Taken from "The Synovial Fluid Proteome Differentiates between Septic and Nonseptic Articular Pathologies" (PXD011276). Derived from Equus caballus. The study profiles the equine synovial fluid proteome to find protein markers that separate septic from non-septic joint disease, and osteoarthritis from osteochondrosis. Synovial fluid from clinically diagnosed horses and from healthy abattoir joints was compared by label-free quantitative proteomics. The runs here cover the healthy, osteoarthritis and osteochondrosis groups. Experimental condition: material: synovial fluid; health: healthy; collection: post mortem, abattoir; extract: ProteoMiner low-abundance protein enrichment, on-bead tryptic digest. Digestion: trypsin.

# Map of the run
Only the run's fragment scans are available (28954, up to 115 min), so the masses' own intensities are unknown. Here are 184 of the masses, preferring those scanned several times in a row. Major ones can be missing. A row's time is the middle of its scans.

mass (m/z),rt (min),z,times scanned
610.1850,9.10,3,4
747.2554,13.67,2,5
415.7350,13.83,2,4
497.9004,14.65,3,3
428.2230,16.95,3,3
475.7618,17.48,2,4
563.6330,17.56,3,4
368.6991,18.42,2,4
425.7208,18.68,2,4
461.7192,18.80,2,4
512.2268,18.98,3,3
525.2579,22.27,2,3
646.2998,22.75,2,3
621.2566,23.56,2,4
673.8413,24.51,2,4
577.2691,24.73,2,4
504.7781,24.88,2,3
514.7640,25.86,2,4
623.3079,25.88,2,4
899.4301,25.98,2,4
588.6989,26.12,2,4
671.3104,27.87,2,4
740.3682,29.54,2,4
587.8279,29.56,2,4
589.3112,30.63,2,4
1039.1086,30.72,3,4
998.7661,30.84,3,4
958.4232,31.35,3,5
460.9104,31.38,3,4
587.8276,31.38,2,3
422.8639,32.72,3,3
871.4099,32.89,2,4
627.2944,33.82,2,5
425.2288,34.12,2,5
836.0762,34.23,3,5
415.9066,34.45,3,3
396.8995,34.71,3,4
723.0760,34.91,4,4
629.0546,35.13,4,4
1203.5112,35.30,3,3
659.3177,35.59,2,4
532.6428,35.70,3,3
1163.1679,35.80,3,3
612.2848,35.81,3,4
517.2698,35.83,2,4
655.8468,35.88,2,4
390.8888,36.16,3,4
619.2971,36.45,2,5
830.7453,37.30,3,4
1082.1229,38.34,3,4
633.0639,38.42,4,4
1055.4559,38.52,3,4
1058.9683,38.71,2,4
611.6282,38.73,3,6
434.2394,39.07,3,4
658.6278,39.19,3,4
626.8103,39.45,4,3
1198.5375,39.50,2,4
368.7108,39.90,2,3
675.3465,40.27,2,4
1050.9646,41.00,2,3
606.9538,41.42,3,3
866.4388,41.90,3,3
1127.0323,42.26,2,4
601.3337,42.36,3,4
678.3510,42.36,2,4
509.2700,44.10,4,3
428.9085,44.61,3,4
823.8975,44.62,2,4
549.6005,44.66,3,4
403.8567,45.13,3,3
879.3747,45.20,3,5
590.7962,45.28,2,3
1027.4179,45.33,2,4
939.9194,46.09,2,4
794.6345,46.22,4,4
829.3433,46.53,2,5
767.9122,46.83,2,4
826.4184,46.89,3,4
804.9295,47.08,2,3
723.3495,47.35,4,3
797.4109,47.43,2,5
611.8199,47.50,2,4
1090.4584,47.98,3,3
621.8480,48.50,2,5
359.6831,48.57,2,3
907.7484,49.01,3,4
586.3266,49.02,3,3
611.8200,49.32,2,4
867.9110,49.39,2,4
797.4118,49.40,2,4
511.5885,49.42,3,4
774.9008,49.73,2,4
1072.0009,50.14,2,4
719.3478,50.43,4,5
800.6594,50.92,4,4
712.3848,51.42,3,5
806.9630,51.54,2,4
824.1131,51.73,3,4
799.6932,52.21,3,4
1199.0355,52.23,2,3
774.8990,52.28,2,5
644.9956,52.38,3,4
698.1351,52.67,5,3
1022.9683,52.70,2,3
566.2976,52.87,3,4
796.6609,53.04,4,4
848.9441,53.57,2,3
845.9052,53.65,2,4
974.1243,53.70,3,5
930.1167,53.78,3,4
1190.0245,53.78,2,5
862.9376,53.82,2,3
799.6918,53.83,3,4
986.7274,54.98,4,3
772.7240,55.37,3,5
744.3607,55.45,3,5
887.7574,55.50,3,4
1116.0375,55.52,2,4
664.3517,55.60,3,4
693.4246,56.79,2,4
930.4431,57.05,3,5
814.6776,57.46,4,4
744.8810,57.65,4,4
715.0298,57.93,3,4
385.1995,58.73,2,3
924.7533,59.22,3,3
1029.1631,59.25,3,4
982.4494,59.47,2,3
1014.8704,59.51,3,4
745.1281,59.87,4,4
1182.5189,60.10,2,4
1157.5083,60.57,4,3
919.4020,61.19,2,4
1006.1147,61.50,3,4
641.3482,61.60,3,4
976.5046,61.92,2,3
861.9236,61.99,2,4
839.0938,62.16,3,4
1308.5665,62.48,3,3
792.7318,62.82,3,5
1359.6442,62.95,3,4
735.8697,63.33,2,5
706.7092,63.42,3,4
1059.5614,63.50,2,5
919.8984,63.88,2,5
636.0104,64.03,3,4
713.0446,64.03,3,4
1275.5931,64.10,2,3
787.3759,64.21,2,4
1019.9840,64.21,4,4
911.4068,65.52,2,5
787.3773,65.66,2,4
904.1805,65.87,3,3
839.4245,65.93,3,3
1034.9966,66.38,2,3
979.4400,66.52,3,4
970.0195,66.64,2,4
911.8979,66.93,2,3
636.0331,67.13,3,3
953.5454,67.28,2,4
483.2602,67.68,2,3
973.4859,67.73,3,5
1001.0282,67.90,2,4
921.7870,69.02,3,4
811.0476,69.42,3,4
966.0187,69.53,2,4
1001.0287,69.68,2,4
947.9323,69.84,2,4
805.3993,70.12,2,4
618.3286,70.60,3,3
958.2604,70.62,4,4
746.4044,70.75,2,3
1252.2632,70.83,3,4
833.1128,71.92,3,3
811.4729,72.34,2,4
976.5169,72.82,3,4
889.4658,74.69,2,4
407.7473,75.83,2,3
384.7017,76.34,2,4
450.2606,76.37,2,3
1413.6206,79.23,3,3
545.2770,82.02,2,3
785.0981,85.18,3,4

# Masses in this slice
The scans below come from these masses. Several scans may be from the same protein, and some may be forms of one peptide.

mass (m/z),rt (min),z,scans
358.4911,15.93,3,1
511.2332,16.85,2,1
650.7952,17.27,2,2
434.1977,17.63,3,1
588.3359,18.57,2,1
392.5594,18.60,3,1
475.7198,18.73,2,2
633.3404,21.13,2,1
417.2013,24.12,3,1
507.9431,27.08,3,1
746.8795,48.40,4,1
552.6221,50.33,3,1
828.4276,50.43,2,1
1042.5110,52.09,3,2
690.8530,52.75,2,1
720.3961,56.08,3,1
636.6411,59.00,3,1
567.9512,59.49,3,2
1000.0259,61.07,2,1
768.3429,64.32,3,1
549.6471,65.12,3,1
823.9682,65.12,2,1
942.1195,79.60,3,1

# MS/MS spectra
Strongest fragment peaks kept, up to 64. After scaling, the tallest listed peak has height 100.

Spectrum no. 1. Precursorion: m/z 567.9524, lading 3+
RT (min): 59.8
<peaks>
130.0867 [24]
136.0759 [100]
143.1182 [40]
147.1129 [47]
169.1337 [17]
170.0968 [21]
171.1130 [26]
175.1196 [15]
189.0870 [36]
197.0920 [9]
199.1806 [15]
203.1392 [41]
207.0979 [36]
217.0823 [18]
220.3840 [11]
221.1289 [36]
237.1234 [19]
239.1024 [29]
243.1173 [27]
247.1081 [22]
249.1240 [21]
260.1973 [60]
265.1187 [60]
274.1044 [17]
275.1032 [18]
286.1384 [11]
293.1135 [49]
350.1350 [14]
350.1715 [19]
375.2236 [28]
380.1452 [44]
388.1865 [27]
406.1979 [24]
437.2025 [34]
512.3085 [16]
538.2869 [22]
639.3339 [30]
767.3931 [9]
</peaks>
Sequence: EYLIMGLDGATYDLK (almost certain, 99%)
From: C4a anaphylatoxin (LOC100059239, A0A9L0R7H5)
Annotation:
| m/z | ion |
|---|---|
| 147.1129 | y1 |
| 260.1973 | y2 |
| 375.2236 | y3 |
| 538.2869 | y4 |
| 639.3339 | y5 |
| 767.3931 | y7 |
| 293.1135 | b2 |
| 406.1979 | b3 |
| 130.0867 | y1-17 |
| 275.1032 | b2-18 |
| 388.1865 | b3-18 |
| 265.1187 | a2 |
| 143.1182 | internal GL-28 |
| 171.1130 | internal GL |
| 286.1384 | internal GLD |
| 380.1452 | internal TYD |
| 136.0759 | imm(Y) |

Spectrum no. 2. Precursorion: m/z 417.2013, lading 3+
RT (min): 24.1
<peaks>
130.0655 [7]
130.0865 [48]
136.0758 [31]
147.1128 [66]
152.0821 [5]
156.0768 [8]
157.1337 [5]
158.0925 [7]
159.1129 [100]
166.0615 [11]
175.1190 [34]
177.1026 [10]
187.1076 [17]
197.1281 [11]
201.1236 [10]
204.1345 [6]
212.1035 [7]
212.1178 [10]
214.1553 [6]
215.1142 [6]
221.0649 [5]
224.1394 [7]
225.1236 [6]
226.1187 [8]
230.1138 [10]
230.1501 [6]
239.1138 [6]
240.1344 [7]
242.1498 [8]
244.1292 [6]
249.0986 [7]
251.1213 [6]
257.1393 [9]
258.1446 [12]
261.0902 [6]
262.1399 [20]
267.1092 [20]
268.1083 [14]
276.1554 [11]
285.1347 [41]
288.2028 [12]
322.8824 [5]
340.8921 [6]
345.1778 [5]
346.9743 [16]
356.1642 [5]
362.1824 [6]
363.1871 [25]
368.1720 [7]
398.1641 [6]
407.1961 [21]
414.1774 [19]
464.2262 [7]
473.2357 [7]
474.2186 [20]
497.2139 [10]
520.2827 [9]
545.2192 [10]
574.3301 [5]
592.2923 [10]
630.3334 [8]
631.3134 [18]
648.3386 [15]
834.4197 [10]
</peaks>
Sequence: MFHELTQTDK (almost certain, 99%)
From: C-1-tetrahydrofolate synthase, cytoplasmic (MTHFD1, A0A9L0SVF2)
Annotation:
| m/z | ion |
|---|---|
| 147.1128 | y1 |
| 262.1399 | y2 |
| 363.1871 | y3 |
| 592.2923 | y5 |
| 834.4197 | y7 |
| 545.2192 | b4 |
| 130.0865 | y1-17 |
| 244.1292 | y2-18 |
| 345.1778 | y3-18 |
| 473.2357 | y4-18 |
| 474.2186 | y4-17 |
| 398.1641 | b3-18 |
| 251.1213 | a2 |
| 414.1774 | internal FHE |

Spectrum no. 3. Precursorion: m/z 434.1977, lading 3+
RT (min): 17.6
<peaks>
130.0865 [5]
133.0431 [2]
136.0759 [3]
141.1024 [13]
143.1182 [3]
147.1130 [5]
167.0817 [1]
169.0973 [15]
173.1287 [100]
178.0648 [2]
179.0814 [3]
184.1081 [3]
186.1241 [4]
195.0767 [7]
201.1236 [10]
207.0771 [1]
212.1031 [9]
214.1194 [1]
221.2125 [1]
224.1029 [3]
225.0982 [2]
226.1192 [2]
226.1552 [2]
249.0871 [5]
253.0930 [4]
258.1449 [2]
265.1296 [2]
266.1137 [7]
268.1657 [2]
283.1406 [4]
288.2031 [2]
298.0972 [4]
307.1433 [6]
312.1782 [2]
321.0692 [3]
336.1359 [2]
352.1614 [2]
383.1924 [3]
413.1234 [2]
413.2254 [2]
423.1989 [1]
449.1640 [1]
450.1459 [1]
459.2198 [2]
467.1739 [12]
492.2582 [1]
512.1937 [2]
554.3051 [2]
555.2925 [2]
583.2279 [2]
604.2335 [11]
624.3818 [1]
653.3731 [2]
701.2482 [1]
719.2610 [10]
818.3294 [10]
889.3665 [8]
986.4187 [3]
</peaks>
Sequence: SINPAVDHC[+57.0215]C[+57.0215]K (almost certain, 99%)
From: Afamin (AFM, F7B3I5)
Annotation:
| m/z | ion |
|---|---|
| 147.1130 | y1 |
| 307.1433 | y2 |
| 467.1739 | y3 |
| 604.2335 | y4 |
| 719.2610 | y5 |
| 818.3294 | y6 |
| 889.3665 | y7 |
| 986.4187 | y8 |
| 201.1236 | b2 |
| 130.0865 | y1-17 |
| 449.1640 | y3-18 |
| 450.1459 | y3-17 |
| 701.2482 | y5-18 |
| 173.1287 | a2 |
| 141.1024 | internal PA-28 |
| 169.0973 | internal PA |
| 184.1081 | internal NP-28 |
| 212.1031 | internal NP |
| 225.0982 | internal DH-28 |
| 253.0930 | internal DH |
| 268.1657 | internal PAV |
| 283.1406 | internal NPA |
| 298.0972 | internal HC[+57.0215] |
| 321.0692 | internal C[+57.0215]C[+57.0215] |
| 352.1614 | internal VDH |
| 383.1924 | internal PAVD |
| 413.1234 | internal DHC[+57.0215] |
| 423.1989 | internal AVDH |
| 512.1937 | internal VDHC[+57.0215] |
| 133.0431 | imm(C(cam)) |

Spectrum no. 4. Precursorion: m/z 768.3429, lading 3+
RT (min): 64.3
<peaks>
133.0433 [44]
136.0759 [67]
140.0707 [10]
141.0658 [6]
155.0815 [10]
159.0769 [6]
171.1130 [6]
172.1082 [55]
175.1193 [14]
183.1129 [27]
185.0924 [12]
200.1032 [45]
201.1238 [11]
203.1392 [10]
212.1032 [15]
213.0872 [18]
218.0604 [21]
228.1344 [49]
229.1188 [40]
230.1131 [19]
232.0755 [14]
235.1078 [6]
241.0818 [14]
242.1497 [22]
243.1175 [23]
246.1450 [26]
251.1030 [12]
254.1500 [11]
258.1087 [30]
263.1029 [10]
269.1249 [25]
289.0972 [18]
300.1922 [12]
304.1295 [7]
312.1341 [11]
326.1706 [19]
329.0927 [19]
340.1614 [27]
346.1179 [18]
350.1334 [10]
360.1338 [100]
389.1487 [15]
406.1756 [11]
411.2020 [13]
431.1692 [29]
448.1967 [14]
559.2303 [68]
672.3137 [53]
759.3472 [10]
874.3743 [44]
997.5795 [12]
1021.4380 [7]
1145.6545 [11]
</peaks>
Sequence: [+57.0215]-AAC[+57.0215]AQLSDFLQEYGTQGC[+57.0215]QV (more likely than not, 75%) or other (less likely, 25%)
From: C4a anaphylatoxin (LOC100059239, A0A9L0R7H5), if the peptide is right
Annotation:
| m/z | ion |
|---|---|
| 246.1450 | y2 |
| 406.1756 | y3 |
| 200.1032 | b2 |
| 360.1338 | b3 |
| 431.1692 | b4 |
| 559.2303 | b5 |
| 672.3137 | b6 |
| 759.3472 | b7 |
| 874.3743 | b8 |
| 1021.4380 | b9 |
| 228.1344 | y2-18 |
| 229.1188 | y2-17 |
| 389.1487 | y3-17 |
| 172.1082 | a2 |
| 141.0658 | internal GT-18 |
| 159.0769 | internal GT |
| 183.1129 | internal LS-18 |
| 201.1238 | internal LS |
| 212.1032 | internal TQ-18 |
| 218.0604 | internal GC[+57.0215] |
| 230.1131 | internal TQ |
| 232.0755 | internal AC[+57.0215] |
| 235.1078 | internal DF-28 |
| 242.1497 | internal QL |
| 258.1087 | internal QE |
| 263.1029 | internal DF |
| 289.0972 | internal C[+57.0215]Q |
| 346.1179 | internal QGC[+57.0215] |
| 350.1334 | internal SDF |
| 133.0433 | imm(C(cam)) |
| 136.0759 | imm(Y) |

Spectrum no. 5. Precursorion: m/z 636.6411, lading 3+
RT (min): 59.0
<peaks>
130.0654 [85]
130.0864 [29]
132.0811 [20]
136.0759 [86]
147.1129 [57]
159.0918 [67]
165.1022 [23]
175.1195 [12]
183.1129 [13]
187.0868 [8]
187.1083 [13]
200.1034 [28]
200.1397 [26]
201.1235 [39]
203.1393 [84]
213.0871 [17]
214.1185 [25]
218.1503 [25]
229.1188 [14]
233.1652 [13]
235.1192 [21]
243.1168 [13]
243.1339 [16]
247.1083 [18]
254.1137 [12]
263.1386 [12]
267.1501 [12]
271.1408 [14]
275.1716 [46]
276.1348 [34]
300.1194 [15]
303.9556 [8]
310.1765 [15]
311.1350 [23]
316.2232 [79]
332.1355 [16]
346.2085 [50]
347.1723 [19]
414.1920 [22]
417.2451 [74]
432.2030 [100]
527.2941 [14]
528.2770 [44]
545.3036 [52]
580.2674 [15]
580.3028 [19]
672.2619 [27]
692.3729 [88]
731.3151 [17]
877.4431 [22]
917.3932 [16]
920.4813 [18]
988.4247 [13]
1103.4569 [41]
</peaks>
Sequence: FFHPDSWADLFQAAGAK (almost certain, 99%)
From: Alpha-L-fucosidase (FUCA1, F6SS69)
Annotation:
| m/z | ion |
|---|---|
| 147.1129 | y1 |
| 218.1503 | y2 |
| 275.1716 | y3 |
| 346.2085 | y4 |
| 417.2451 | y5 |
| 545.3036 | y6 |
| 692.3729 | y7 |
| 920.4813 | y9 |
| 432.2030 | b3 |
| 731.3151 | b6 |
| 917.3932 | b7 |
| 988.4247 | b8 |
| 1103.4569 | b9 |
| 130.0864 | y1-17 |
| 200.1397 | y2-18 |
| 201.1235 | y2-17 |
| 528.2770 | y6-17 |
| 580.3028 | y11-18(2+) |
| 414.1920 | b3-18 |
| 267.1501 | a2 |
| 200.1034 | internal QA |
| 213.0871 | internal PD |
| 229.1188 | internal DL |
| 235.1192 | internal HP |
| 271.1408 | internal QAA |
| 276.1348 | internal FQ |
| 300.1194 | internal PDS |
| 347.1723 | internal FQA |
| 672.2619 | internal PDSWAD |
| 159.0918 | imm(W) |

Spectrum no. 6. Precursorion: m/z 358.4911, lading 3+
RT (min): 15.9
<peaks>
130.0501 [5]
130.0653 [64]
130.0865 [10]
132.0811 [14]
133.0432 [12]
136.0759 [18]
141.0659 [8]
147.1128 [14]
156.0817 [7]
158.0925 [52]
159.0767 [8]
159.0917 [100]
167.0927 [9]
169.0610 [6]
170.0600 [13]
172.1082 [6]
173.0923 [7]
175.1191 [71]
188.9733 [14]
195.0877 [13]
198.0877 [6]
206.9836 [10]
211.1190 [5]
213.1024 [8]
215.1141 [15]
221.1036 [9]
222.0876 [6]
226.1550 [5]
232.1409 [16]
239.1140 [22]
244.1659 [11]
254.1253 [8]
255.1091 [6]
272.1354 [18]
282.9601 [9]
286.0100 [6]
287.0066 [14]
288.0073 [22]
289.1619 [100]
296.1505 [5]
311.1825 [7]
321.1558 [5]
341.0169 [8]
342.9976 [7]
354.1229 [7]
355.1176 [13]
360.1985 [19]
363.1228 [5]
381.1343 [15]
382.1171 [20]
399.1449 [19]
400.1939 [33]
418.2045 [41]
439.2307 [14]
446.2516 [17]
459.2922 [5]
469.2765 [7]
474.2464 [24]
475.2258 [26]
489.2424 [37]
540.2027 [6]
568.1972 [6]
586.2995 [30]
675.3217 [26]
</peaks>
Sequence: C[+57.0215]THWAEGGR (almost certain, 99%)
From: C-1-tetrahydrofolate synthase, cytoplasmic (MTHFD1, A0A9L0SVF2)
Annotation:
| m/z | ion |
|---|---|
| 175.1191 | y1 |
| 232.1409 | y2 |
| 289.1619 | y3 |
| 418.2045 | y4 |
| 489.2424 | y5 |
| 675.3217 | y6 |
| 399.1449 | b3 |
| 158.0925 | y1-17 |
| 215.1141 | y2-17 |
| 272.1354 | y3-17 |
| 400.1939 | y4-18 |
| 381.1343 | b3-18 |
| 133.0432 | a1 |
| 211.1190 | internal TH-28 |
| 221.1036 | internal TH-18 |
| 239.1140 | internal TH |
| 159.0917 | imm(W) |

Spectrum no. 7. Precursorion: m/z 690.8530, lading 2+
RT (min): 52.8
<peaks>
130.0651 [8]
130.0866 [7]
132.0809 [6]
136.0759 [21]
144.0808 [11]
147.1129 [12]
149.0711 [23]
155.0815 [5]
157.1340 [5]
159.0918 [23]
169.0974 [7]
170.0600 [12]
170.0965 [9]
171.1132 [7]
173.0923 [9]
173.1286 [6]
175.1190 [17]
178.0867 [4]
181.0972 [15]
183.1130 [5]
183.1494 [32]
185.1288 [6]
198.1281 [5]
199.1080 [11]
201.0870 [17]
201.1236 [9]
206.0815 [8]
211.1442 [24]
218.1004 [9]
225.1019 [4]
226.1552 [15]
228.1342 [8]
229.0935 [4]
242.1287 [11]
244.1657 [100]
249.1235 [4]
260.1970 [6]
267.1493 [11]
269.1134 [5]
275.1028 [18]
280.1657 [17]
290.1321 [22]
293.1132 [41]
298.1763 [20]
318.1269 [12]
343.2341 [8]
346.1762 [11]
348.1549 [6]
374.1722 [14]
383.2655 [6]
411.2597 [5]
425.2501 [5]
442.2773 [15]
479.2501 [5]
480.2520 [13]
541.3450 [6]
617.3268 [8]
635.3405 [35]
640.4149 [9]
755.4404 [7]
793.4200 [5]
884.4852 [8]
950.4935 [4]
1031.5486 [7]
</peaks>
Sequence: WMIAYNNLDLK (highly likely, 90%)
From: C-1-tetrahydrofolate synthase, cytoplasmic (MTHFD1, A0A9L0SVF2)
Annotation:
| m/z | ion |
|---|---|
| 147.1129 | y1 |
| 260.1970 | y2 |
| 950.4935 | y8 |
| 318.1269 | b2 |
| 130.0866 | y1-17 |
| 290.1321 | a2 |
| 136.0759 | imm(Y) |
| 159.0918 | imm(W) |

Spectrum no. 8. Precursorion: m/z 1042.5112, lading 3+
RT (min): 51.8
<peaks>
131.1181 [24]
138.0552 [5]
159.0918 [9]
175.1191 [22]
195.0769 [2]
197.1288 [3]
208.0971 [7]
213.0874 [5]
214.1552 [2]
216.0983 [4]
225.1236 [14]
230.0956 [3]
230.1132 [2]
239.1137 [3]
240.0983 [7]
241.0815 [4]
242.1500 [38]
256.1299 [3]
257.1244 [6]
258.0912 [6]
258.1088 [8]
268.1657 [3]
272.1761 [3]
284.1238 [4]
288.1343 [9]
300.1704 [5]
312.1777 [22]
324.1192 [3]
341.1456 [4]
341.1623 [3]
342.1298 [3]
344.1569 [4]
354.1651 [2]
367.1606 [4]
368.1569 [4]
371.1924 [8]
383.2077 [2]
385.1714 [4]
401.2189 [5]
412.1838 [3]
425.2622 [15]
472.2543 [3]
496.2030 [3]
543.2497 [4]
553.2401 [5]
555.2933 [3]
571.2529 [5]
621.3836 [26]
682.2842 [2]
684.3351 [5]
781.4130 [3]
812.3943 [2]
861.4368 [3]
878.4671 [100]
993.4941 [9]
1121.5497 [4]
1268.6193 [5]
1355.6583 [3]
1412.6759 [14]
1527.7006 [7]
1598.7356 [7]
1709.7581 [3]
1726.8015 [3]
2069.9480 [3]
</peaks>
Sequence: LQETATWLLSQQQADGSFQDPC[+57.0215]PVIHR (almost certain, 99%)
From: C4a anaphylatoxin (LOC100059239, A0A9L0R7H5)
Annotation:
| m/z | ion |
|---|---|
| 175.1191 | y1 |
| 312.1777 | y2 |
| 425.2622 | y3 |
| 621.3836 | y5 |
| 781.4130 | y6 |
| 878.4671 | y7 |
| 993.4941 | y8 |
| 1121.5497 | y9 |
| 1268.6193 | y10 |
| 1355.6583 | y11 |
| 1412.6759 | y12 |
| 1527.7006 | y13 |
| 1598.7356 | y14 |
| 1726.8015 | y15 |
| 2069.9480 | y18 |
| 242.1500 | b2 |
| 371.1924 | b3 |
| 861.4368 | y7-17 |
| 1709.7581 | y15-17 |
| 225.1236 | b2-17 |
| 354.1651 | b3-17 |
| 812.3943 | b7-18 |
| 214.1552 | a2 |
| 197.1288 | internal PV |
| 213.0874 | internal DP |
| 216.0983 | internal SQ |
| 230.0956 | internal PC[+57.0215]-28 |
| 230.1132 | internal QE-28 |
| 240.0983 | internal QE-18 |
| 257.1244 | internal QQ |
| 258.0912 | internal PC[+57.0215] |
| 258.1088 | internal QE |
| 272.1761 | internal WL-28 |
| 288.1343 | internal TW |
| 300.1704 | internal WL |
| 341.1456 | internal QDP |
| 344.1569 | internal SQQ |
| 383.2077 | internal TWL-18 |
| 401.2189 | internal TWL |
| 472.2543 | internal ATWL |
| 159.0918 | imm(W) |

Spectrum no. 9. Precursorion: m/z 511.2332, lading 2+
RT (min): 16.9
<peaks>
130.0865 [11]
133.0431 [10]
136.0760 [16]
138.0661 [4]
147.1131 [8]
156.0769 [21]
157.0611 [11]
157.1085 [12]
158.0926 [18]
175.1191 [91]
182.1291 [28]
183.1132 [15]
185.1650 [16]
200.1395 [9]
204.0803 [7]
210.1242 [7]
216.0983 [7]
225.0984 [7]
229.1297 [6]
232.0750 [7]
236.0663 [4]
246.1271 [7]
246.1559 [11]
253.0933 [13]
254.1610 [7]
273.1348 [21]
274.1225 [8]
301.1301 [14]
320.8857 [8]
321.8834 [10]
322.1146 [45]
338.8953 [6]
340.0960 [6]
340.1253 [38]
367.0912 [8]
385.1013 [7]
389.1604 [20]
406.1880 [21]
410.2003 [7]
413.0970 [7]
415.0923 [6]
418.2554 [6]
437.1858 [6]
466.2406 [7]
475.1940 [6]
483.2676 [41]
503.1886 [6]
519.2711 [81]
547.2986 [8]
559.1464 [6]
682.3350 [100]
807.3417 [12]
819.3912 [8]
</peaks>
Sequence: SDHYIC[+57.0215]AR (highly likely, 90%)
From: Beta-defensin 1 (DEFB1, A0A3Q2KP77)
Annotation:
| m/z | ion |
|---|---|
| 175.1191 | y1 |
| 246.1559 | y2 |
| 406.1880 | y3 |
| 519.2711 | y4 |
| 682.3350 | y5 |
| 819.3912 | y6 |
| 410.2003 | y6(2+) |
| 340.1253 | b3 |
| 503.1886 | b4 |
| 157.1085 | y1-18 |
| 158.0926 | y1-17 |
| 229.1297 | y2-17 |
| 389.1604 | y3-17 |
| 322.1146 | b3-18 |
| 475.1940 | a4 |
| 204.0803 | internal C[+57.0215]A-28 |
| 225.0984 | internal DH-28 |
| 232.0750 | internal C[+57.0215]A |
| 246.1271 | internal IC[+57.0215]-28 |
| 253.0933 | internal DH |
| 273.1348 | internal HY-28 |
| 274.1225 | internal IC[+57.0215] |
| 301.1301 | internal HY |
| 437.1858 | internal YIC[+57.0215] |
| 133.0431 | imm(C(cam)) |
| 136.0760 | imm(Y) |

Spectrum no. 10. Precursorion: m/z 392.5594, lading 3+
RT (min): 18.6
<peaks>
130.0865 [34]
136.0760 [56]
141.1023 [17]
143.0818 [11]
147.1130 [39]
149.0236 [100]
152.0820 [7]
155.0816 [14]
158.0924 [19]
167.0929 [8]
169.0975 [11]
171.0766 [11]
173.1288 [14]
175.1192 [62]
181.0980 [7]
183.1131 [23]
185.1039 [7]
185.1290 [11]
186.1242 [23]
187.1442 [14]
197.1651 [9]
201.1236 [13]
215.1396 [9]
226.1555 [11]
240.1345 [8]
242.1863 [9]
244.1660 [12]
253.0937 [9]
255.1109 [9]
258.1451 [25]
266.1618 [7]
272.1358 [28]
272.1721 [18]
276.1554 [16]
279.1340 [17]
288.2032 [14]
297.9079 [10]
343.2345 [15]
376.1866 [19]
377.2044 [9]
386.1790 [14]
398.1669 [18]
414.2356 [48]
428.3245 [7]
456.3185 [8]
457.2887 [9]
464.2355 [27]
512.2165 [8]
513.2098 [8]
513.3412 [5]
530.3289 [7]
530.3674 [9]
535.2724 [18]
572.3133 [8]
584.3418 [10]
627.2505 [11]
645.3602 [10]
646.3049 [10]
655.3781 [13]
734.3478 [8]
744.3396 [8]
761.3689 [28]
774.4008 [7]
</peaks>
Sequence: KITIGQASTEK (almost certain, 99%)
From: C-1-tetrahydrofolate synthase, cytoplasmic (MTHFD1, A0A9L0SVF2)
Annotation:
| m/z | ion |
|---|---|
| 147.1130 | y1 |
| 276.1554 | y2 |
| 377.2044 | y3 |
| 464.2355 | y4 |
| 535.2724 | y5 |
| 242.1863 | b2 |
| 343.2345 | b3 |
| 456.3185 | b4 |
| 513.3412 | b5 |
| 130.0865 | y1-17 |
| 258.1451 | y2-18 |
| 646.3049 | y6-17 |
| 428.3245 | a4 |

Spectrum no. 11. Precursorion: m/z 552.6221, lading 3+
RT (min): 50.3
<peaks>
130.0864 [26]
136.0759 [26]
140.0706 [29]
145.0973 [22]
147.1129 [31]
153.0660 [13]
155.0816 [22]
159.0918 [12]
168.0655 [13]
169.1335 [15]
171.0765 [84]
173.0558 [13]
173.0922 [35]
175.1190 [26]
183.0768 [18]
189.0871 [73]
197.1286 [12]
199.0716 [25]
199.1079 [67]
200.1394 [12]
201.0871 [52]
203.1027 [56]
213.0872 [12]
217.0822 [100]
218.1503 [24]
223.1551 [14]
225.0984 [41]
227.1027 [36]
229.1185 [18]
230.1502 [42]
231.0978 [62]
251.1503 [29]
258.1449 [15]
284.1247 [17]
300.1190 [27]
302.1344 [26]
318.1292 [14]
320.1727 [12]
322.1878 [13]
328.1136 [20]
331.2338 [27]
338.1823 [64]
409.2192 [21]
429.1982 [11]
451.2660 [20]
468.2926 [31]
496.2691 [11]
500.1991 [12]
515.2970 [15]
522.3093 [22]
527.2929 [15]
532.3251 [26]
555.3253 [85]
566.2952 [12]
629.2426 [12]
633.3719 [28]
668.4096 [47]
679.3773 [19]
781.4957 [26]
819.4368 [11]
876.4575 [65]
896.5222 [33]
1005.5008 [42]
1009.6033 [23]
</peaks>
Sequence: TDTEAELDLISHLAK (almost certain, 99%)
From: C-1-tetrahydrofolate synthase, cytoplasmic (MTHFD1, A0A9L0SVF2)
Annotation:
| m/z | ion |
|---|---|
| 147.1129 | y1 |
| 218.1503 | y2 |
| 331.2338 | y3 |
| 468.2926 | y4 |
| 555.3253 | y5 |
| 668.4096 | y6 |
| 781.4957 | y7 |
| 896.5222 | y8 |
| 1009.6033 | y9 |
| 217.0822 | b2 |
| 318.1292 | b3 |
| 130.0864 | y1-17 |
| 200.1394 | y2-18 |
| 451.2660 | y4-17 |
| 199.0716 | b2-18 |
| 300.1190 | b3-18 |
| 500.1991 | b5-18 |
| 629.2426 | b6-18 |
| 189.0871 | a2 |
| 284.1247 | internal TEA-18 |
| 302.1344 | internal TEA |
| 320.1727 | internal ISH-18 |
| 322.1878 | internal HLA |
| 338.1823 | internal ISH |
| 409.2192 | internal SHLA |
| 429.1982 | internal AELD |

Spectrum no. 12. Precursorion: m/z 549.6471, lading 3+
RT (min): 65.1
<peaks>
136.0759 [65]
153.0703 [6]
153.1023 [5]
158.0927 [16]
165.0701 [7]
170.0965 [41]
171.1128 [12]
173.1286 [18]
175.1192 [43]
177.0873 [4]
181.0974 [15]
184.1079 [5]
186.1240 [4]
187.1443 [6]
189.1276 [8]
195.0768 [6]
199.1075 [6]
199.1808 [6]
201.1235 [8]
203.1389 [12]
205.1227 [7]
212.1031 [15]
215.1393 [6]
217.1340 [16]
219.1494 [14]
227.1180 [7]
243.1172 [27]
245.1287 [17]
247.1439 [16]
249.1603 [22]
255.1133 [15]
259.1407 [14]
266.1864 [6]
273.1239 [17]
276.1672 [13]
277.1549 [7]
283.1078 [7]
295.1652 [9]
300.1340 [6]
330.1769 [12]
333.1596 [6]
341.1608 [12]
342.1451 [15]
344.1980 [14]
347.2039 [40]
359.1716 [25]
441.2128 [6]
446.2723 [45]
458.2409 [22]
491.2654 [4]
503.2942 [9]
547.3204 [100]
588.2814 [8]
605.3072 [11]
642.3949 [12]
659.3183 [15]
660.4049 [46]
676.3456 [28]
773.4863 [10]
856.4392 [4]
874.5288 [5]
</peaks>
Sequence: NPFVFAPTLLTVATR (almost certain, 99%)
From: Afamin (AFM, F7B3I5)
Annotation:
| m/z | ion |
|---|---|
| 175.1192 | y1 |
| 276.1672 | y2 |
| 347.2039 | y3 |
| 446.2723 | y4 |
| 547.3204 | y5 |
| 660.4049 | y6 |
| 773.4863 | y7 |
| 874.5288 | y8 |
| 212.1031 | b2 |
| 359.1716 | b3 |
| 458.2409 | b4 |
| 605.3072 | b5 |
| 676.3456 | b6 |
| 158.0927 | y1-17 |
| 259.1407 | y2-17 |
| 330.1769 | y3-17 |
| 642.3949 | y6-18 |
| 195.0768 | b2-17 |
| 341.1608 | b3-18 |
| 342.1451 | b3-17 |
| 441.2128 | b4-17 |
| 588.2814 | b5-17 |
| 659.3183 | b6-17 |
| 856.4392 | b8-18 |
| 184.1079 | a2 |
| 171.1128 | internal VA |
| 173.1286 | internal TV-28 |
| 181.0974 | internal PT-18 |
| 187.1443 | internal TL-28 |
| 199.1075 | internal PT |
| 201.1235 | internal TV |
| 215.1393 | internal TL |
| 217.1340 | internal PF-28 |
| 219.1494 | internal FV-28 |
| 245.1287 | internal PF |
| 247.1439 | internal FV |
| 344.1980 | internal PFV |
| 491.2654 | internal PFVF |

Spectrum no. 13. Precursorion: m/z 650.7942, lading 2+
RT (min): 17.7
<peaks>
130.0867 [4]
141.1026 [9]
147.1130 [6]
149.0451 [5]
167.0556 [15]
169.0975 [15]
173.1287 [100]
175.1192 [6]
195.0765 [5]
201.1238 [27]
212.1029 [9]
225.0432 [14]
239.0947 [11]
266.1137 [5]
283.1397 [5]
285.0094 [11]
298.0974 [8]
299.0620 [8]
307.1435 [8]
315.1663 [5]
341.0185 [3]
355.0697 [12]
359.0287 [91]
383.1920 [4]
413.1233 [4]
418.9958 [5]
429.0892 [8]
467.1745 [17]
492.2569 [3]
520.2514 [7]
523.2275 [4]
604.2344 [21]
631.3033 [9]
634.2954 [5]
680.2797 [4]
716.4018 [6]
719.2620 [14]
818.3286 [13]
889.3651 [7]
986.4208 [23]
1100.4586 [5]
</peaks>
The same neutral mass as scan 3, in a different charge state and at about the same time. Shared peaks include that scan's y1, y2, y3, y4, y5, y6, y7 and y8.
Sequence: SINPAVDHC[+57.0215]C[+57.0215]K (almost certain, 99%)
From: Afamin (AFM, F7B3I5)
Annotation:
| m/z | ion |
|---|---|
| 147.1130 | y1 |
| 307.1435 | y2 |
| 467.1745 | y3 |
| 604.2344 | y4 |
| 719.2620 | y5 |
| 818.3286 | y6 |
| 889.3651 | y7 |
| 986.4208 | y8 |
| 1100.4586 | y9 |
| 201.1238 | b2 |
| 315.1663 | b3 |
| 130.0867 | y1-17 |
| 173.1287 | a2 |
| 141.1026 | internal PA-28 |
| 169.0975 | internal PA |
| 212.1029 | internal NP |
| 283.1397 | internal NPA |
| 298.0974 | internal HC[+57.0215] |
| 383.1920 | internal PAVD |
| 413.1233 | internal DHC[+57.0215] |
| 520.2514 | internal PAVDH |
| 680.2797 | internal PAVDHC[+57.0215] |

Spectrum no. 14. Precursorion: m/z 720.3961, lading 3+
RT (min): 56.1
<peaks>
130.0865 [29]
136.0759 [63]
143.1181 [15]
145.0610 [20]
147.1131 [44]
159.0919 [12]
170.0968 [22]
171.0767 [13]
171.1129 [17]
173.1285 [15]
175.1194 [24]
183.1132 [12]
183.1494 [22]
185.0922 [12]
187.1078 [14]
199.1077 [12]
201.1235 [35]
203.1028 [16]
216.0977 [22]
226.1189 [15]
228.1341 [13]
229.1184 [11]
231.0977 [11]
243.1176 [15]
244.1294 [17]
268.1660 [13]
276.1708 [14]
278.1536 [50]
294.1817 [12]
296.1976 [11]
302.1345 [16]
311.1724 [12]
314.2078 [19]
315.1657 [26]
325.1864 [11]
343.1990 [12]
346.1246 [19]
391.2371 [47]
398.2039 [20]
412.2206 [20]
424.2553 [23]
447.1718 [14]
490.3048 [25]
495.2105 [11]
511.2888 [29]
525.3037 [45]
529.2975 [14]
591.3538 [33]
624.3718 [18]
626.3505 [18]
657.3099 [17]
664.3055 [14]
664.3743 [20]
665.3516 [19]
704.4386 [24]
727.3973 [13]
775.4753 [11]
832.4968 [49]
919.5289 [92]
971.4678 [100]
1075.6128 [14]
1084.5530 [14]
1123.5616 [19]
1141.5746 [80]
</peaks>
Sequence: KGEPITTEDLGVSGALTVLMK (almost certain, 99%)
From: C-1-tetrahydrofolate synthase, cytoplasmic (MTHFD1, A0A9L0SVF2)
Annotation:
| m/z | ion |
|---|---|
| 147.1131 | y1 |
| 278.1536 | y2 |
| 391.2371 | y3 |
| 490.3048 | y4 |
| 591.3538 | y5 |
| 704.4386 | y6 |
| 775.4753 | y7 |
| 832.4968 | y8 |
| 919.5289 | y9 |
| 1075.6128 | y11 |
| 315.1657 | b3 |
| 412.2206 | b4 |
| 525.3037 | b5 |
| 626.3505 | b6 |
| 727.3973 | b7 |
| 971.4678 | b9 |
| 1084.5530 | b10 |
| 1141.5746 | b11 |
| 130.0865 | y1-17 |
| 1123.5616 | b11-18 |
| 143.1181 | internal LG-28 |
| 145.0610 | internal SG |
| 171.1129 | internal LG |
| 173.1285 | internal TV-28 |
| 183.1132 | internal TV-18 |
| 185.0922 | internal TT-18 |
| 187.1078 | internal VS |
| 201.1235 | internal TV |
| 203.1028 | internal TT |
| 216.0977 | internal SGA |
| 226.1189 | internal GVS-18 |
| 229.1184 | internal DL |
| 231.0977 | internal TE |
| 244.1294 | internal GVS |
| 296.1976 | internal LTV-18 |
| 314.2078 | internal LTV |
| 343.1990 | internal GALT |
| 346.1246 | internal TED |
| 447.1718 | internal TTED |
| 657.3099 | internal PITTED |

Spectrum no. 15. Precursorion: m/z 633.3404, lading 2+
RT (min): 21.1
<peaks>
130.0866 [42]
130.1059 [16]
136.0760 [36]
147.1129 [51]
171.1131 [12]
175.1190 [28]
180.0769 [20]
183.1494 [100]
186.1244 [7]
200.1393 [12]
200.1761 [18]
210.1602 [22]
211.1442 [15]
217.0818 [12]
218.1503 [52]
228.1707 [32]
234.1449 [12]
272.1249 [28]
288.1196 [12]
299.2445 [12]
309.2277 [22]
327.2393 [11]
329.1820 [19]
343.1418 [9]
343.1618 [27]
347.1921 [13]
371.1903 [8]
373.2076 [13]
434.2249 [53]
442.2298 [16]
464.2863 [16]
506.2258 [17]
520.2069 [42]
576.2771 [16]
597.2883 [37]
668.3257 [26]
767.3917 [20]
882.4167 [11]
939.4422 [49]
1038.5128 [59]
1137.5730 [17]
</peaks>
Sequence: KVVGDVAYSEAK (almost certain, 99%)
From: C-1-tetrahydrofolate synthase, cytoplasmic (MTHFD1, A0A9L0SVF2)
Annotation:
| m/z | ion |
|---|---|
| 147.1129 | y1 |
| 218.1503 | y2 |
| 347.1921 | y3 |
| 434.2249 | y4 |
| 597.2883 | y5 |
| 668.3257 | y6 |
| 767.3917 | y7 |
| 882.4167 | y8 |
| 939.4422 | y9 |
| 1038.5128 | y10 |
| 1137.5730 | y11 |
| 228.1707 | b2 |
| 327.2393 | b3 |
| 130.0866 | y1-17 |
| 200.1393 | y2-18 |
| 329.1820 | y3-18 |
| 210.1602 | b2-18 |
| 211.1442 | b2-17 |
| 309.2277 | b3-18 |
| 200.1761 | a2 |
| 299.2445 | a3 |
| 171.1131 | internal VA |
| 217.0818 | internal SE |
| 272.1249 | internal VGD |
| 288.1196 | internal SEA |
| 343.1618 | internal GDVA |
| 371.1903 | internal VVGD |
| 136.0760 | imm(Y) |

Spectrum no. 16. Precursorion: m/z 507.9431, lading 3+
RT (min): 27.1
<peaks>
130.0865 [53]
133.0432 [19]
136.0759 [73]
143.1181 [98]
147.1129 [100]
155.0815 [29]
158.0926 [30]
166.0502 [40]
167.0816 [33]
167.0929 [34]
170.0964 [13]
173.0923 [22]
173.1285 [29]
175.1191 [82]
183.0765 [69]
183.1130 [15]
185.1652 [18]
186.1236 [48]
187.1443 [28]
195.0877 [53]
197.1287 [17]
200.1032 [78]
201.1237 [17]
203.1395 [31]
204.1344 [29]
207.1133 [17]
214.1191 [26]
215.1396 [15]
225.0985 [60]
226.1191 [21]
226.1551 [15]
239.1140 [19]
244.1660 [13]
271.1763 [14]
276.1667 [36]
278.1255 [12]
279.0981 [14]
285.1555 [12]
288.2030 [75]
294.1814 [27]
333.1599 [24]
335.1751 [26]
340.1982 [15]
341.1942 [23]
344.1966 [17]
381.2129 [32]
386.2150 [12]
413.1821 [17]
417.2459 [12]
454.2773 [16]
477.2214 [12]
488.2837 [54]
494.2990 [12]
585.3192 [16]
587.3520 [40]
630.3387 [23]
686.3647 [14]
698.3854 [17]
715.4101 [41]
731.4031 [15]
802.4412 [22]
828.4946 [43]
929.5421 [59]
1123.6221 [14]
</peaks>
Sequence: AQAQGHTLQVAELR (almost certain, 99%)
From: Aldehyde dehydrogenase family 16 member A1 (ALDH16A1, A0A9L0TI87)
Annotation:
| m/z | ion |
|---|---|
| 175.1191 | y1 |
| 288.2030 | y2 |
| 417.2459 | y3 |
| 488.2837 | y4 |
| 587.3520 | y5 |
| 294.1814 | y5(2+) |
| 715.4101 | y6 |
| 828.4946 | y7 |
| 929.5421 | y8 |
| 1123.6221 | y10 |
| 200.1032 | b2 |
| 158.0926 | y1-17 |
| 271.1763 | y2-17 |
| 698.3854 | y6-17 |
| 183.0765 | b2-17 |

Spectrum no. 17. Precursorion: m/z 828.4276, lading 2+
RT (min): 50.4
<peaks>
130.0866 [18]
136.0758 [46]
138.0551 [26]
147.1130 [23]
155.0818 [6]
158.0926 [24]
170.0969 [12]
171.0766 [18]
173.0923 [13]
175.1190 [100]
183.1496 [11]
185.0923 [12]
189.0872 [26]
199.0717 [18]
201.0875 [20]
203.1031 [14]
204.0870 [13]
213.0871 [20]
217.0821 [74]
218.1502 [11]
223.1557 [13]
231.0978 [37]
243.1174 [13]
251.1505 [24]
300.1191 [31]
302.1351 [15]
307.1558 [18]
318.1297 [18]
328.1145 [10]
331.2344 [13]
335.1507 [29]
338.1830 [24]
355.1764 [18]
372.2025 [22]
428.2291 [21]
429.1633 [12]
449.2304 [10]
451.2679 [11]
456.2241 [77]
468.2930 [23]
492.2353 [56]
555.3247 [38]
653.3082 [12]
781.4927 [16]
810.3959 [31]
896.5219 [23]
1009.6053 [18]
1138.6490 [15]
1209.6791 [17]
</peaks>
Same neutral mass as scan 11, in a different charge state and at about the same time. The peaks in common include that scan's y1, y2, y3, y4, y5, y7, y8 and y9.
Sequence: TDTEAELDLISHLAK (almost certain, 99%)
From: C-1-tetrahydrofolate synthase, cytoplasmic (MTHFD1, A0A9L0SVF2)
Annotation:
| m/z | ion |
|---|---|
| 147.1130 | y1 |
| 218.1502 | y2 |
| 331.2344 | y3 |
| 468.2930 | y4 |
| 555.3247 | y5 |
| 781.4927 | y7 |
| 896.5219 | y8 |
| 1009.6053 | y9 |
| 1138.6490 | y10 |
| 1209.6791 | y11 |
| 217.0821 | b2 |
| 318.1297 | b3 |
| 130.0866 | y1-17 |
| 451.2679 | y4-17 |
| 199.0717 | b2-18 |
| 300.1191 | b3-18 |
| 429.1633 | b4-18 |
| 189.0872 | a2 |
| 302.1351 | internal TEA |
| 338.1830 | internal ISH |

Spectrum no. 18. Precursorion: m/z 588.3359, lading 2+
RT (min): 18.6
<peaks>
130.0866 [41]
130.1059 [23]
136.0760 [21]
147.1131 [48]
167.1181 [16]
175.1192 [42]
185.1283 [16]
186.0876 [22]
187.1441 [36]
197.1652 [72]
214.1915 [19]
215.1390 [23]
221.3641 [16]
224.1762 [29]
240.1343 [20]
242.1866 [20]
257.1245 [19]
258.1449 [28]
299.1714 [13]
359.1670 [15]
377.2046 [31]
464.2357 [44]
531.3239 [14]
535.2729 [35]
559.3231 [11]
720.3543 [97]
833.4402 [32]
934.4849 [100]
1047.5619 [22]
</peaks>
The same neutral mass as scan 10, at another charge and at about the same time. The peaks in common include scan 10's b2, y1, y3, y4 and y5.
Sequence: KITIGQASTEK (almost certain, 99%)
From: C-1-tetrahydrofolate synthase, cytoplasmic (MTHFD1, A0A9L0SVF2)
Annotation:
| m/z | ion |
|---|---|
| 147.1131 | y1 |
| 377.2046 | y3 |
| 464.2357 | y4 |
| 535.2729 | y5 |
| 720.3543 | y7 |
| 833.4402 | y8 |
| 934.4849 | y9 |
| 1047.5619 | y10 |
| 242.1866 | b2 |
| 130.0866 | y1-17 |
| 258.1449 | y2-18 |
| 224.1762 | b2-18 |
| 214.1915 | a2 |
| 186.0876 | internal GQ |
| 187.1441 | internal IT-28 |
| 215.1390 | internal IT |
| 257.1245 | internal GQA |
| 299.1714 | internal IGQ |

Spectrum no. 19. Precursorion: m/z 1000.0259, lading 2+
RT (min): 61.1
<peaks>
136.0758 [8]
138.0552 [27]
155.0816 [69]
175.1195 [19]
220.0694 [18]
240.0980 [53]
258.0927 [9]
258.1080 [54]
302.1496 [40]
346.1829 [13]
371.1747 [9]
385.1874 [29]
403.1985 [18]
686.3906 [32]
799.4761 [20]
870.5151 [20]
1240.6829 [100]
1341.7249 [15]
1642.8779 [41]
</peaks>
Sequence: EQVPGFTPC[+57.0215]LAILQVGNR (almost certain, 99%)
From: C-1-tetrahydrofolate synthase, cytoplasmic (MTHFD1, A0A9L0SVF2)
Annotation:
| m/z | ion |
|---|---|
| 175.1195 | y1 |
| 346.1829 | y3 |
| 686.3906 | y6 |
| 799.4761 | y7 |
| 870.5151 | y8 |
| 1240.6829 | y11 |
| 1341.7249 | y12 |
| 1642.8779 | y15 |
| 258.1080 | b2 |
| 240.0980 | b2-18 |
| 155.0816 | internal PG |
| 258.0927 | internal PC[+57.0215] |
| 302.1496 | internal PGF |
| 371.1747 | internal PC[+57.0215]L |
| 403.1985 | internal PGFT |

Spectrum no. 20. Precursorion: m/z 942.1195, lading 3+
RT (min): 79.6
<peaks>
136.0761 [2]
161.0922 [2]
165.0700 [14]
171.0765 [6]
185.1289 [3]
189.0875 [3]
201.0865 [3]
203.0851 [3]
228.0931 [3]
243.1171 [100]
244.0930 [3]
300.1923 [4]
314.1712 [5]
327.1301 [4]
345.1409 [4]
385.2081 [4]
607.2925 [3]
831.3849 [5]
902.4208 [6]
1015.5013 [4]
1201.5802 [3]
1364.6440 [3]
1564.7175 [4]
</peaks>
Sequence: STQDTVMALEALAEYWIASHTTEEK (highly likely, 90%)
From: C4a anaphylatoxin (LOC100059239, A0A9L0R7H5)
Annotation:
| m/z | ion |
|---|---|
| 607.2925 | y5 |
| 831.3849 | y7 |
| 902.4208 | y8 |
| 1015.5013 | y9 |
| 1201.5802 | y10 |
| 1364.6440 | y11 |
| 1564.7175 | y13 |
| 189.0875 | b2 |
| 171.0765 | b2-18 |
| 161.0922 | a2 |
| 314.1712 | internal ALE |
| 327.1301 | internal TQD-18 |
| 345.1409 | internal TQD |
| 385.2081 | internal ALEA |
| 136.0761 | imm(Y) |

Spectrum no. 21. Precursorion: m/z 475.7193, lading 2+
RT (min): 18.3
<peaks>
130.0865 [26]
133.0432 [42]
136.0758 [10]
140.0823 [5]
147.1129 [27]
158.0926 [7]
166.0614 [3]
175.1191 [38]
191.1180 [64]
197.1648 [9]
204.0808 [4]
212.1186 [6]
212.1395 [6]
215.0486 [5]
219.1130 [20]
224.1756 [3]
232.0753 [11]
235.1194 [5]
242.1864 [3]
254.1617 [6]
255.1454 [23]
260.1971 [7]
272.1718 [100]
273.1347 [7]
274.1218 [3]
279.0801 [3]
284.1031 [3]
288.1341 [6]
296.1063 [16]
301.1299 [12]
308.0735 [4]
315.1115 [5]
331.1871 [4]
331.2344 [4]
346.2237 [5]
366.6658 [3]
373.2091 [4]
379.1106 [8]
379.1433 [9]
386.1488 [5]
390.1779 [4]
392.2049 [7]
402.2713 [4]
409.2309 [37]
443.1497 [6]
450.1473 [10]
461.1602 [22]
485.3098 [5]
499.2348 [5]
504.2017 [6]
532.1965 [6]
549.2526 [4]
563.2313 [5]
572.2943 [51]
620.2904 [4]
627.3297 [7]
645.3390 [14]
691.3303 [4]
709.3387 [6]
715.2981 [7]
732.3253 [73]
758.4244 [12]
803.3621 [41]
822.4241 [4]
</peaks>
Sequence: FAC[+57.0215]YHPR (almost certain, 99%)
From: C4a anaphylatoxin (LOC100059239, A0A9L0R7H5)
Annotation:
| m/z | ion |
|---|---|
| 175.1191 | y1 |
| 272.1718 | y2 |
| 409.2309 | y3 |
| 572.2943 | y4 |
| 732.3253 | y5 |
| 366.6658 | y5(2+) |
| 803.3621 | y6 |
| 219.1130 | b2 |
| 379.1433 | b3 |
| 158.0926 | y1-17 |
| 254.1617 | y2-18 |
| 255.1454 | y2-17 |
| 392.2049 | y3-17 |
| 715.2981 | y5-17 |
| 191.1180 | a2 |
| 204.0808 | internal AC[+57.0215]-28 |
| 232.0753 | internal AC[+57.0215] |
| 235.1194 | internal HP |
| 273.1347 | internal YH-28 |
| 301.1299 | internal YH |
| 461.1602 | internal C[+57.0215]YH |
| 532.1965 | internal AC[+57.0215]YH |
| 133.0432 | imm(C(cam)) |
| 136.0758 | imm(Y) |
Probably co-isolated: KLC[+57.0215]M[+15.9949]AALK, 2+, precursor 475.76. Ions: y1 147.1129, b2 242.1864, y2 260.1971, y3 331.2344, y4 402.2713, b4 549.2526, b5 620.2904, b6 691.3303, y6 709.3387, y7 822.4241

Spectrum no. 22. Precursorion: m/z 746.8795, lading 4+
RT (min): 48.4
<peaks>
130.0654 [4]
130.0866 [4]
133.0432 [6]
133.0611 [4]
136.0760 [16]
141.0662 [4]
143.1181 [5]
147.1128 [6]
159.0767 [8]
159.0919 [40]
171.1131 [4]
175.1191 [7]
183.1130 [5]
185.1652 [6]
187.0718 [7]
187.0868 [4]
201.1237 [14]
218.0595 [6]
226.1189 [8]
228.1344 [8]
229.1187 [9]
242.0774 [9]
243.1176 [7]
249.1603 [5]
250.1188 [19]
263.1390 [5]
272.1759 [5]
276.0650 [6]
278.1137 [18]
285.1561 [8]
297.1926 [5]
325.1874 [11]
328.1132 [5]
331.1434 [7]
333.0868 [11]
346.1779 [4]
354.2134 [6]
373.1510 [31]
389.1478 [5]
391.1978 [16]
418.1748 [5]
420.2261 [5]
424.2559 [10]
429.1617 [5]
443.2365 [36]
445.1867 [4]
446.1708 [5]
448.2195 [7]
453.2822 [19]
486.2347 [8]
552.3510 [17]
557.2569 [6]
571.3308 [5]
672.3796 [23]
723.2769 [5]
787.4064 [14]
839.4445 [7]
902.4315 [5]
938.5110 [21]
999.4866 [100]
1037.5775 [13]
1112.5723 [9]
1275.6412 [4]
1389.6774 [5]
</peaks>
Sequence: GEWIKPGAVVIDC[+57.0215]GINYIPDDTKPNGR (almost certain, 99%)
From: C-1-tetrahydrofolate synthase, cytoplasmic (MTHFD1, A0A9L0SVF2)
Annotation:
| m/z | ion |
|---|---|
| 175.1191 | y1 |
| 443.2365 | y4 |
| 571.3308 | y5 |
| 672.3796 | y6 |
| 787.4064 | y7 |
| 263.1390 | y7(3+) |
| 902.4315 | y8 |
| 999.4866 | y9 |
| 1112.5723 | y10 |
| 1275.6412 | y11 |
| 1389.6774 | y12 |
| 187.0718 | b2 |
| 373.1510 | b3 |
| 486.2347 | b4 |
| 839.4445 | b8 |
| 420.2261 | b8(2+) |
| 938.5110 | b9 |
| 1037.5775 | b10 |
| 159.0767 | a2 |
| 143.1181 | internal AV-28 |
| 171.1131 | internal AV |
| 201.1237 | internal ID-28 |
| 218.0595 | internal C[+57.0215]G |
| 226.1189 | internal PGA |
| 228.1344 | internal IN |
| 229.1187 | internal ID |
| 250.1188 | internal NY-28 |
| 276.0650 | internal DC[+57.0215] |
| 278.1137 | internal NY |
| 285.1561 | internal GIN |
| 325.1874 | internal PGAV |
| 328.1132 | internal PDD |
| 331.1434 | internal C[+57.0215]GI |
| 333.0868 | internal DC[+57.0215]G |
| 354.2134 | internal KPGA |
| 389.1478 | internal IDC[+57.0215] |
| 391.1978 | internal INY |
| 424.2559 | internal PGAVV |
| 429.1617 | internal PDDT |
| 445.1867 | internal C[+57.0215]GIN |
| 446.1708 | internal IDC[+57.0215]G |
| 448.2195 | internal GINY |
| 557.2569 | internal PDDTK |
| 133.0432 | imm(C(cam)) |
| 136.0760 | imm(Y) |
| 159.0919 | imm(W) |

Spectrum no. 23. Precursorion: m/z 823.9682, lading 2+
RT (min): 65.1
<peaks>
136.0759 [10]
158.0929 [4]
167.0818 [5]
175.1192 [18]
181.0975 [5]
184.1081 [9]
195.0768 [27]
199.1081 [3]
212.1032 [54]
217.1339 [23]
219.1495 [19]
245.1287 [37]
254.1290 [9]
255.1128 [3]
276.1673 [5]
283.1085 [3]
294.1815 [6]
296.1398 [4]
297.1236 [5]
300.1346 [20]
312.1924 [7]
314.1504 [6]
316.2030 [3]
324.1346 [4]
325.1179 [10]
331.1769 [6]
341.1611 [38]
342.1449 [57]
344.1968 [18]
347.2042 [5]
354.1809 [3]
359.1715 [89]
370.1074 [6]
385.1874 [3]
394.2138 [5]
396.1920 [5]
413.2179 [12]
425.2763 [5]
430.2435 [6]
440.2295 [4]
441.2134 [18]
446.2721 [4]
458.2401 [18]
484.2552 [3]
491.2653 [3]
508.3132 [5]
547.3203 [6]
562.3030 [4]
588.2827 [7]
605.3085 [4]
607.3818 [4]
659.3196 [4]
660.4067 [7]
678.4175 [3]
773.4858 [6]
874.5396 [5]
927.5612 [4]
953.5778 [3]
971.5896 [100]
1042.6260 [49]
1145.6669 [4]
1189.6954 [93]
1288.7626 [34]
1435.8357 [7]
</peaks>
Same neutral mass as scan 12, in a different charge state and at about the same time. Recurring here: that scan's y1, y2, y3, y4, y5, y6, y7 and y8.
Sequence: NPFVFAPTLLTVATR (almost certain, 99%)
From: Afamin (AFM, F7B3I5)
Annotation:
| m/z | ion |
|---|---|
| 175.1192 | y1 |
| 276.1673 | y2 |
| 347.2042 | y3 |
| 446.2721 | y4 |
| 547.3203 | y5 |
| 660.4067 | y6 |
| 773.4858 | y7 |
| 874.5396 | y8 |
| 971.5896 | y9 |
| 1042.6260 | y10 |
| 1189.6954 | y11 |
| 1288.7626 | y12 |
| 1435.8357 | y13 |
| 212.1032 | b2 |
| 359.1715 | b3 |
| 458.2401 | b4 |
| 605.3085 | b5 |
| 158.0929 | y1-17 |
| 953.5778 | y9-18 |
| 195.0768 | b2-17 |
| 341.1611 | b3-18 |
| 342.1449 | b3-17 |
| 440.2295 | b4-18 |
| 441.2134 | b4-17 |
| 588.2827 | b5-17 |
| 659.3196 | b6-17 |
| 184.1081 | a2 |
| 331.1769 | a3 |
| 430.2435 | a4 |
| 181.0975 | internal PT-18 |
| 199.1081 | internal PT |
| 217.1339 | internal PF-28 |
| 245.1287 | internal PF |
| 294.1815 | internal PTL-18 |
| 312.1924 | internal PTL |
| 344.1968 | internal PFV |
| 394.2138 | internal FVF |
| 425.2763 | internal PTLL |
| 491.2653 | internal PFVF |
| 562.3030 | internal PFVFA |

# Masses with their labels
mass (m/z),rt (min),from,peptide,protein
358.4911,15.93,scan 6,C[+57.0215]THWAEGGR,MTHFD1
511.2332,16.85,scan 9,SDHYIC[+57.0215]AR,DEFB1
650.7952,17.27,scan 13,SINPAVDHC[+57.0215]C[+57.0215]K,AFM
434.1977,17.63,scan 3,SINPAVDHC[+57.0215]C[+57.0215]K,AFM
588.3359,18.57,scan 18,KITIGQASTEK,MTHFD1
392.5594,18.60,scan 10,KITIGQASTEK,MTHFD1
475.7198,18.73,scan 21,FAC[+57.0215]YHPR,C4a anaphylatoxin (A0A9L0R7H5)
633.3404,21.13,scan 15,KVVGDVAYSEAK,MTHFD1
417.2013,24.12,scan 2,MFHELTQTDK,MTHFD1
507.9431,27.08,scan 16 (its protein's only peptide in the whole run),AQAQGHTLQVAELR,ALDH16A1 (rests on one peptide)
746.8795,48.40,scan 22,GEWIKPGAVVIDC[+57.0215]GINYIPDDTKPNGR,MTHFD1
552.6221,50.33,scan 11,TDTEAELDLISHLAK,MTHFD1
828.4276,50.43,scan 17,TDTEAELDLISHLAK,MTHFD1
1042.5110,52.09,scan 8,LQETATWLLSQQQADGSFQDPC[+57.0215]PVIHR,C4a anaphylatoxin (A0A9L0R7H5)
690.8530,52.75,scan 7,WMIAYNNLDLK,MTHFD1
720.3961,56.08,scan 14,KGEPITTEDLGVSGALTVLMK,MTHFD1
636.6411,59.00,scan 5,FFHPDSWADLFQAAGAK,FUCA1
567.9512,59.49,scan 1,EYLIMGLDGATYDLK,C4a anaphylatoxin (A0A9L0R7H5)
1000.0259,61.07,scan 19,EQVPGFTPC[+57.0215]LAILQVGNR,MTHFD1
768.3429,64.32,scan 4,[+57.0215]-AAC[+57.0215]AQLSDFLQEYGTQGC[+57.0215]QV (uncertain),"C4a anaphylatoxin (A0A9L0R7H5), if the peptide is right"
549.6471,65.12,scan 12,NPFVFAPTLLTVATR,AFM
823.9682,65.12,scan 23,NPFVFAPTLLTVATR,AFM
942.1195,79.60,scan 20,STQDTVMALEALAEYWIASHTTEEK,C4a anaphylatoxin (A0A9L0R7H5)

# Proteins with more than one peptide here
- Scans 1, 8, 20 and 21: 4 peptides of C4a anaphylatoxin (LOC100059239, A0A9L0R7H5). These scans cover residues 1100-1126, 1301-1325, 1616-1622 and 1682-1696 of its 1744 residues. Scan 4 may belong here too.
- Scans 2, 6, 7, 10, 11, 14, 15, 17, 18, 19 and 22: 9 peptides of C-1-tetrahydrofolate synthase, cytoplasmic (MTHFD1, A0A9L0SVF2). These scans cover residues 29-46, 224-262, 303-313, 464-473, 543-553, 596-616, 761-775 and 785-793 of its 941 residues.
- Scans 3, 12, 13 and 23: 2 peptides of Afamin (AFM, F7B3I5). These scans cover residues 170-184 and 490-500 of its 604 residues.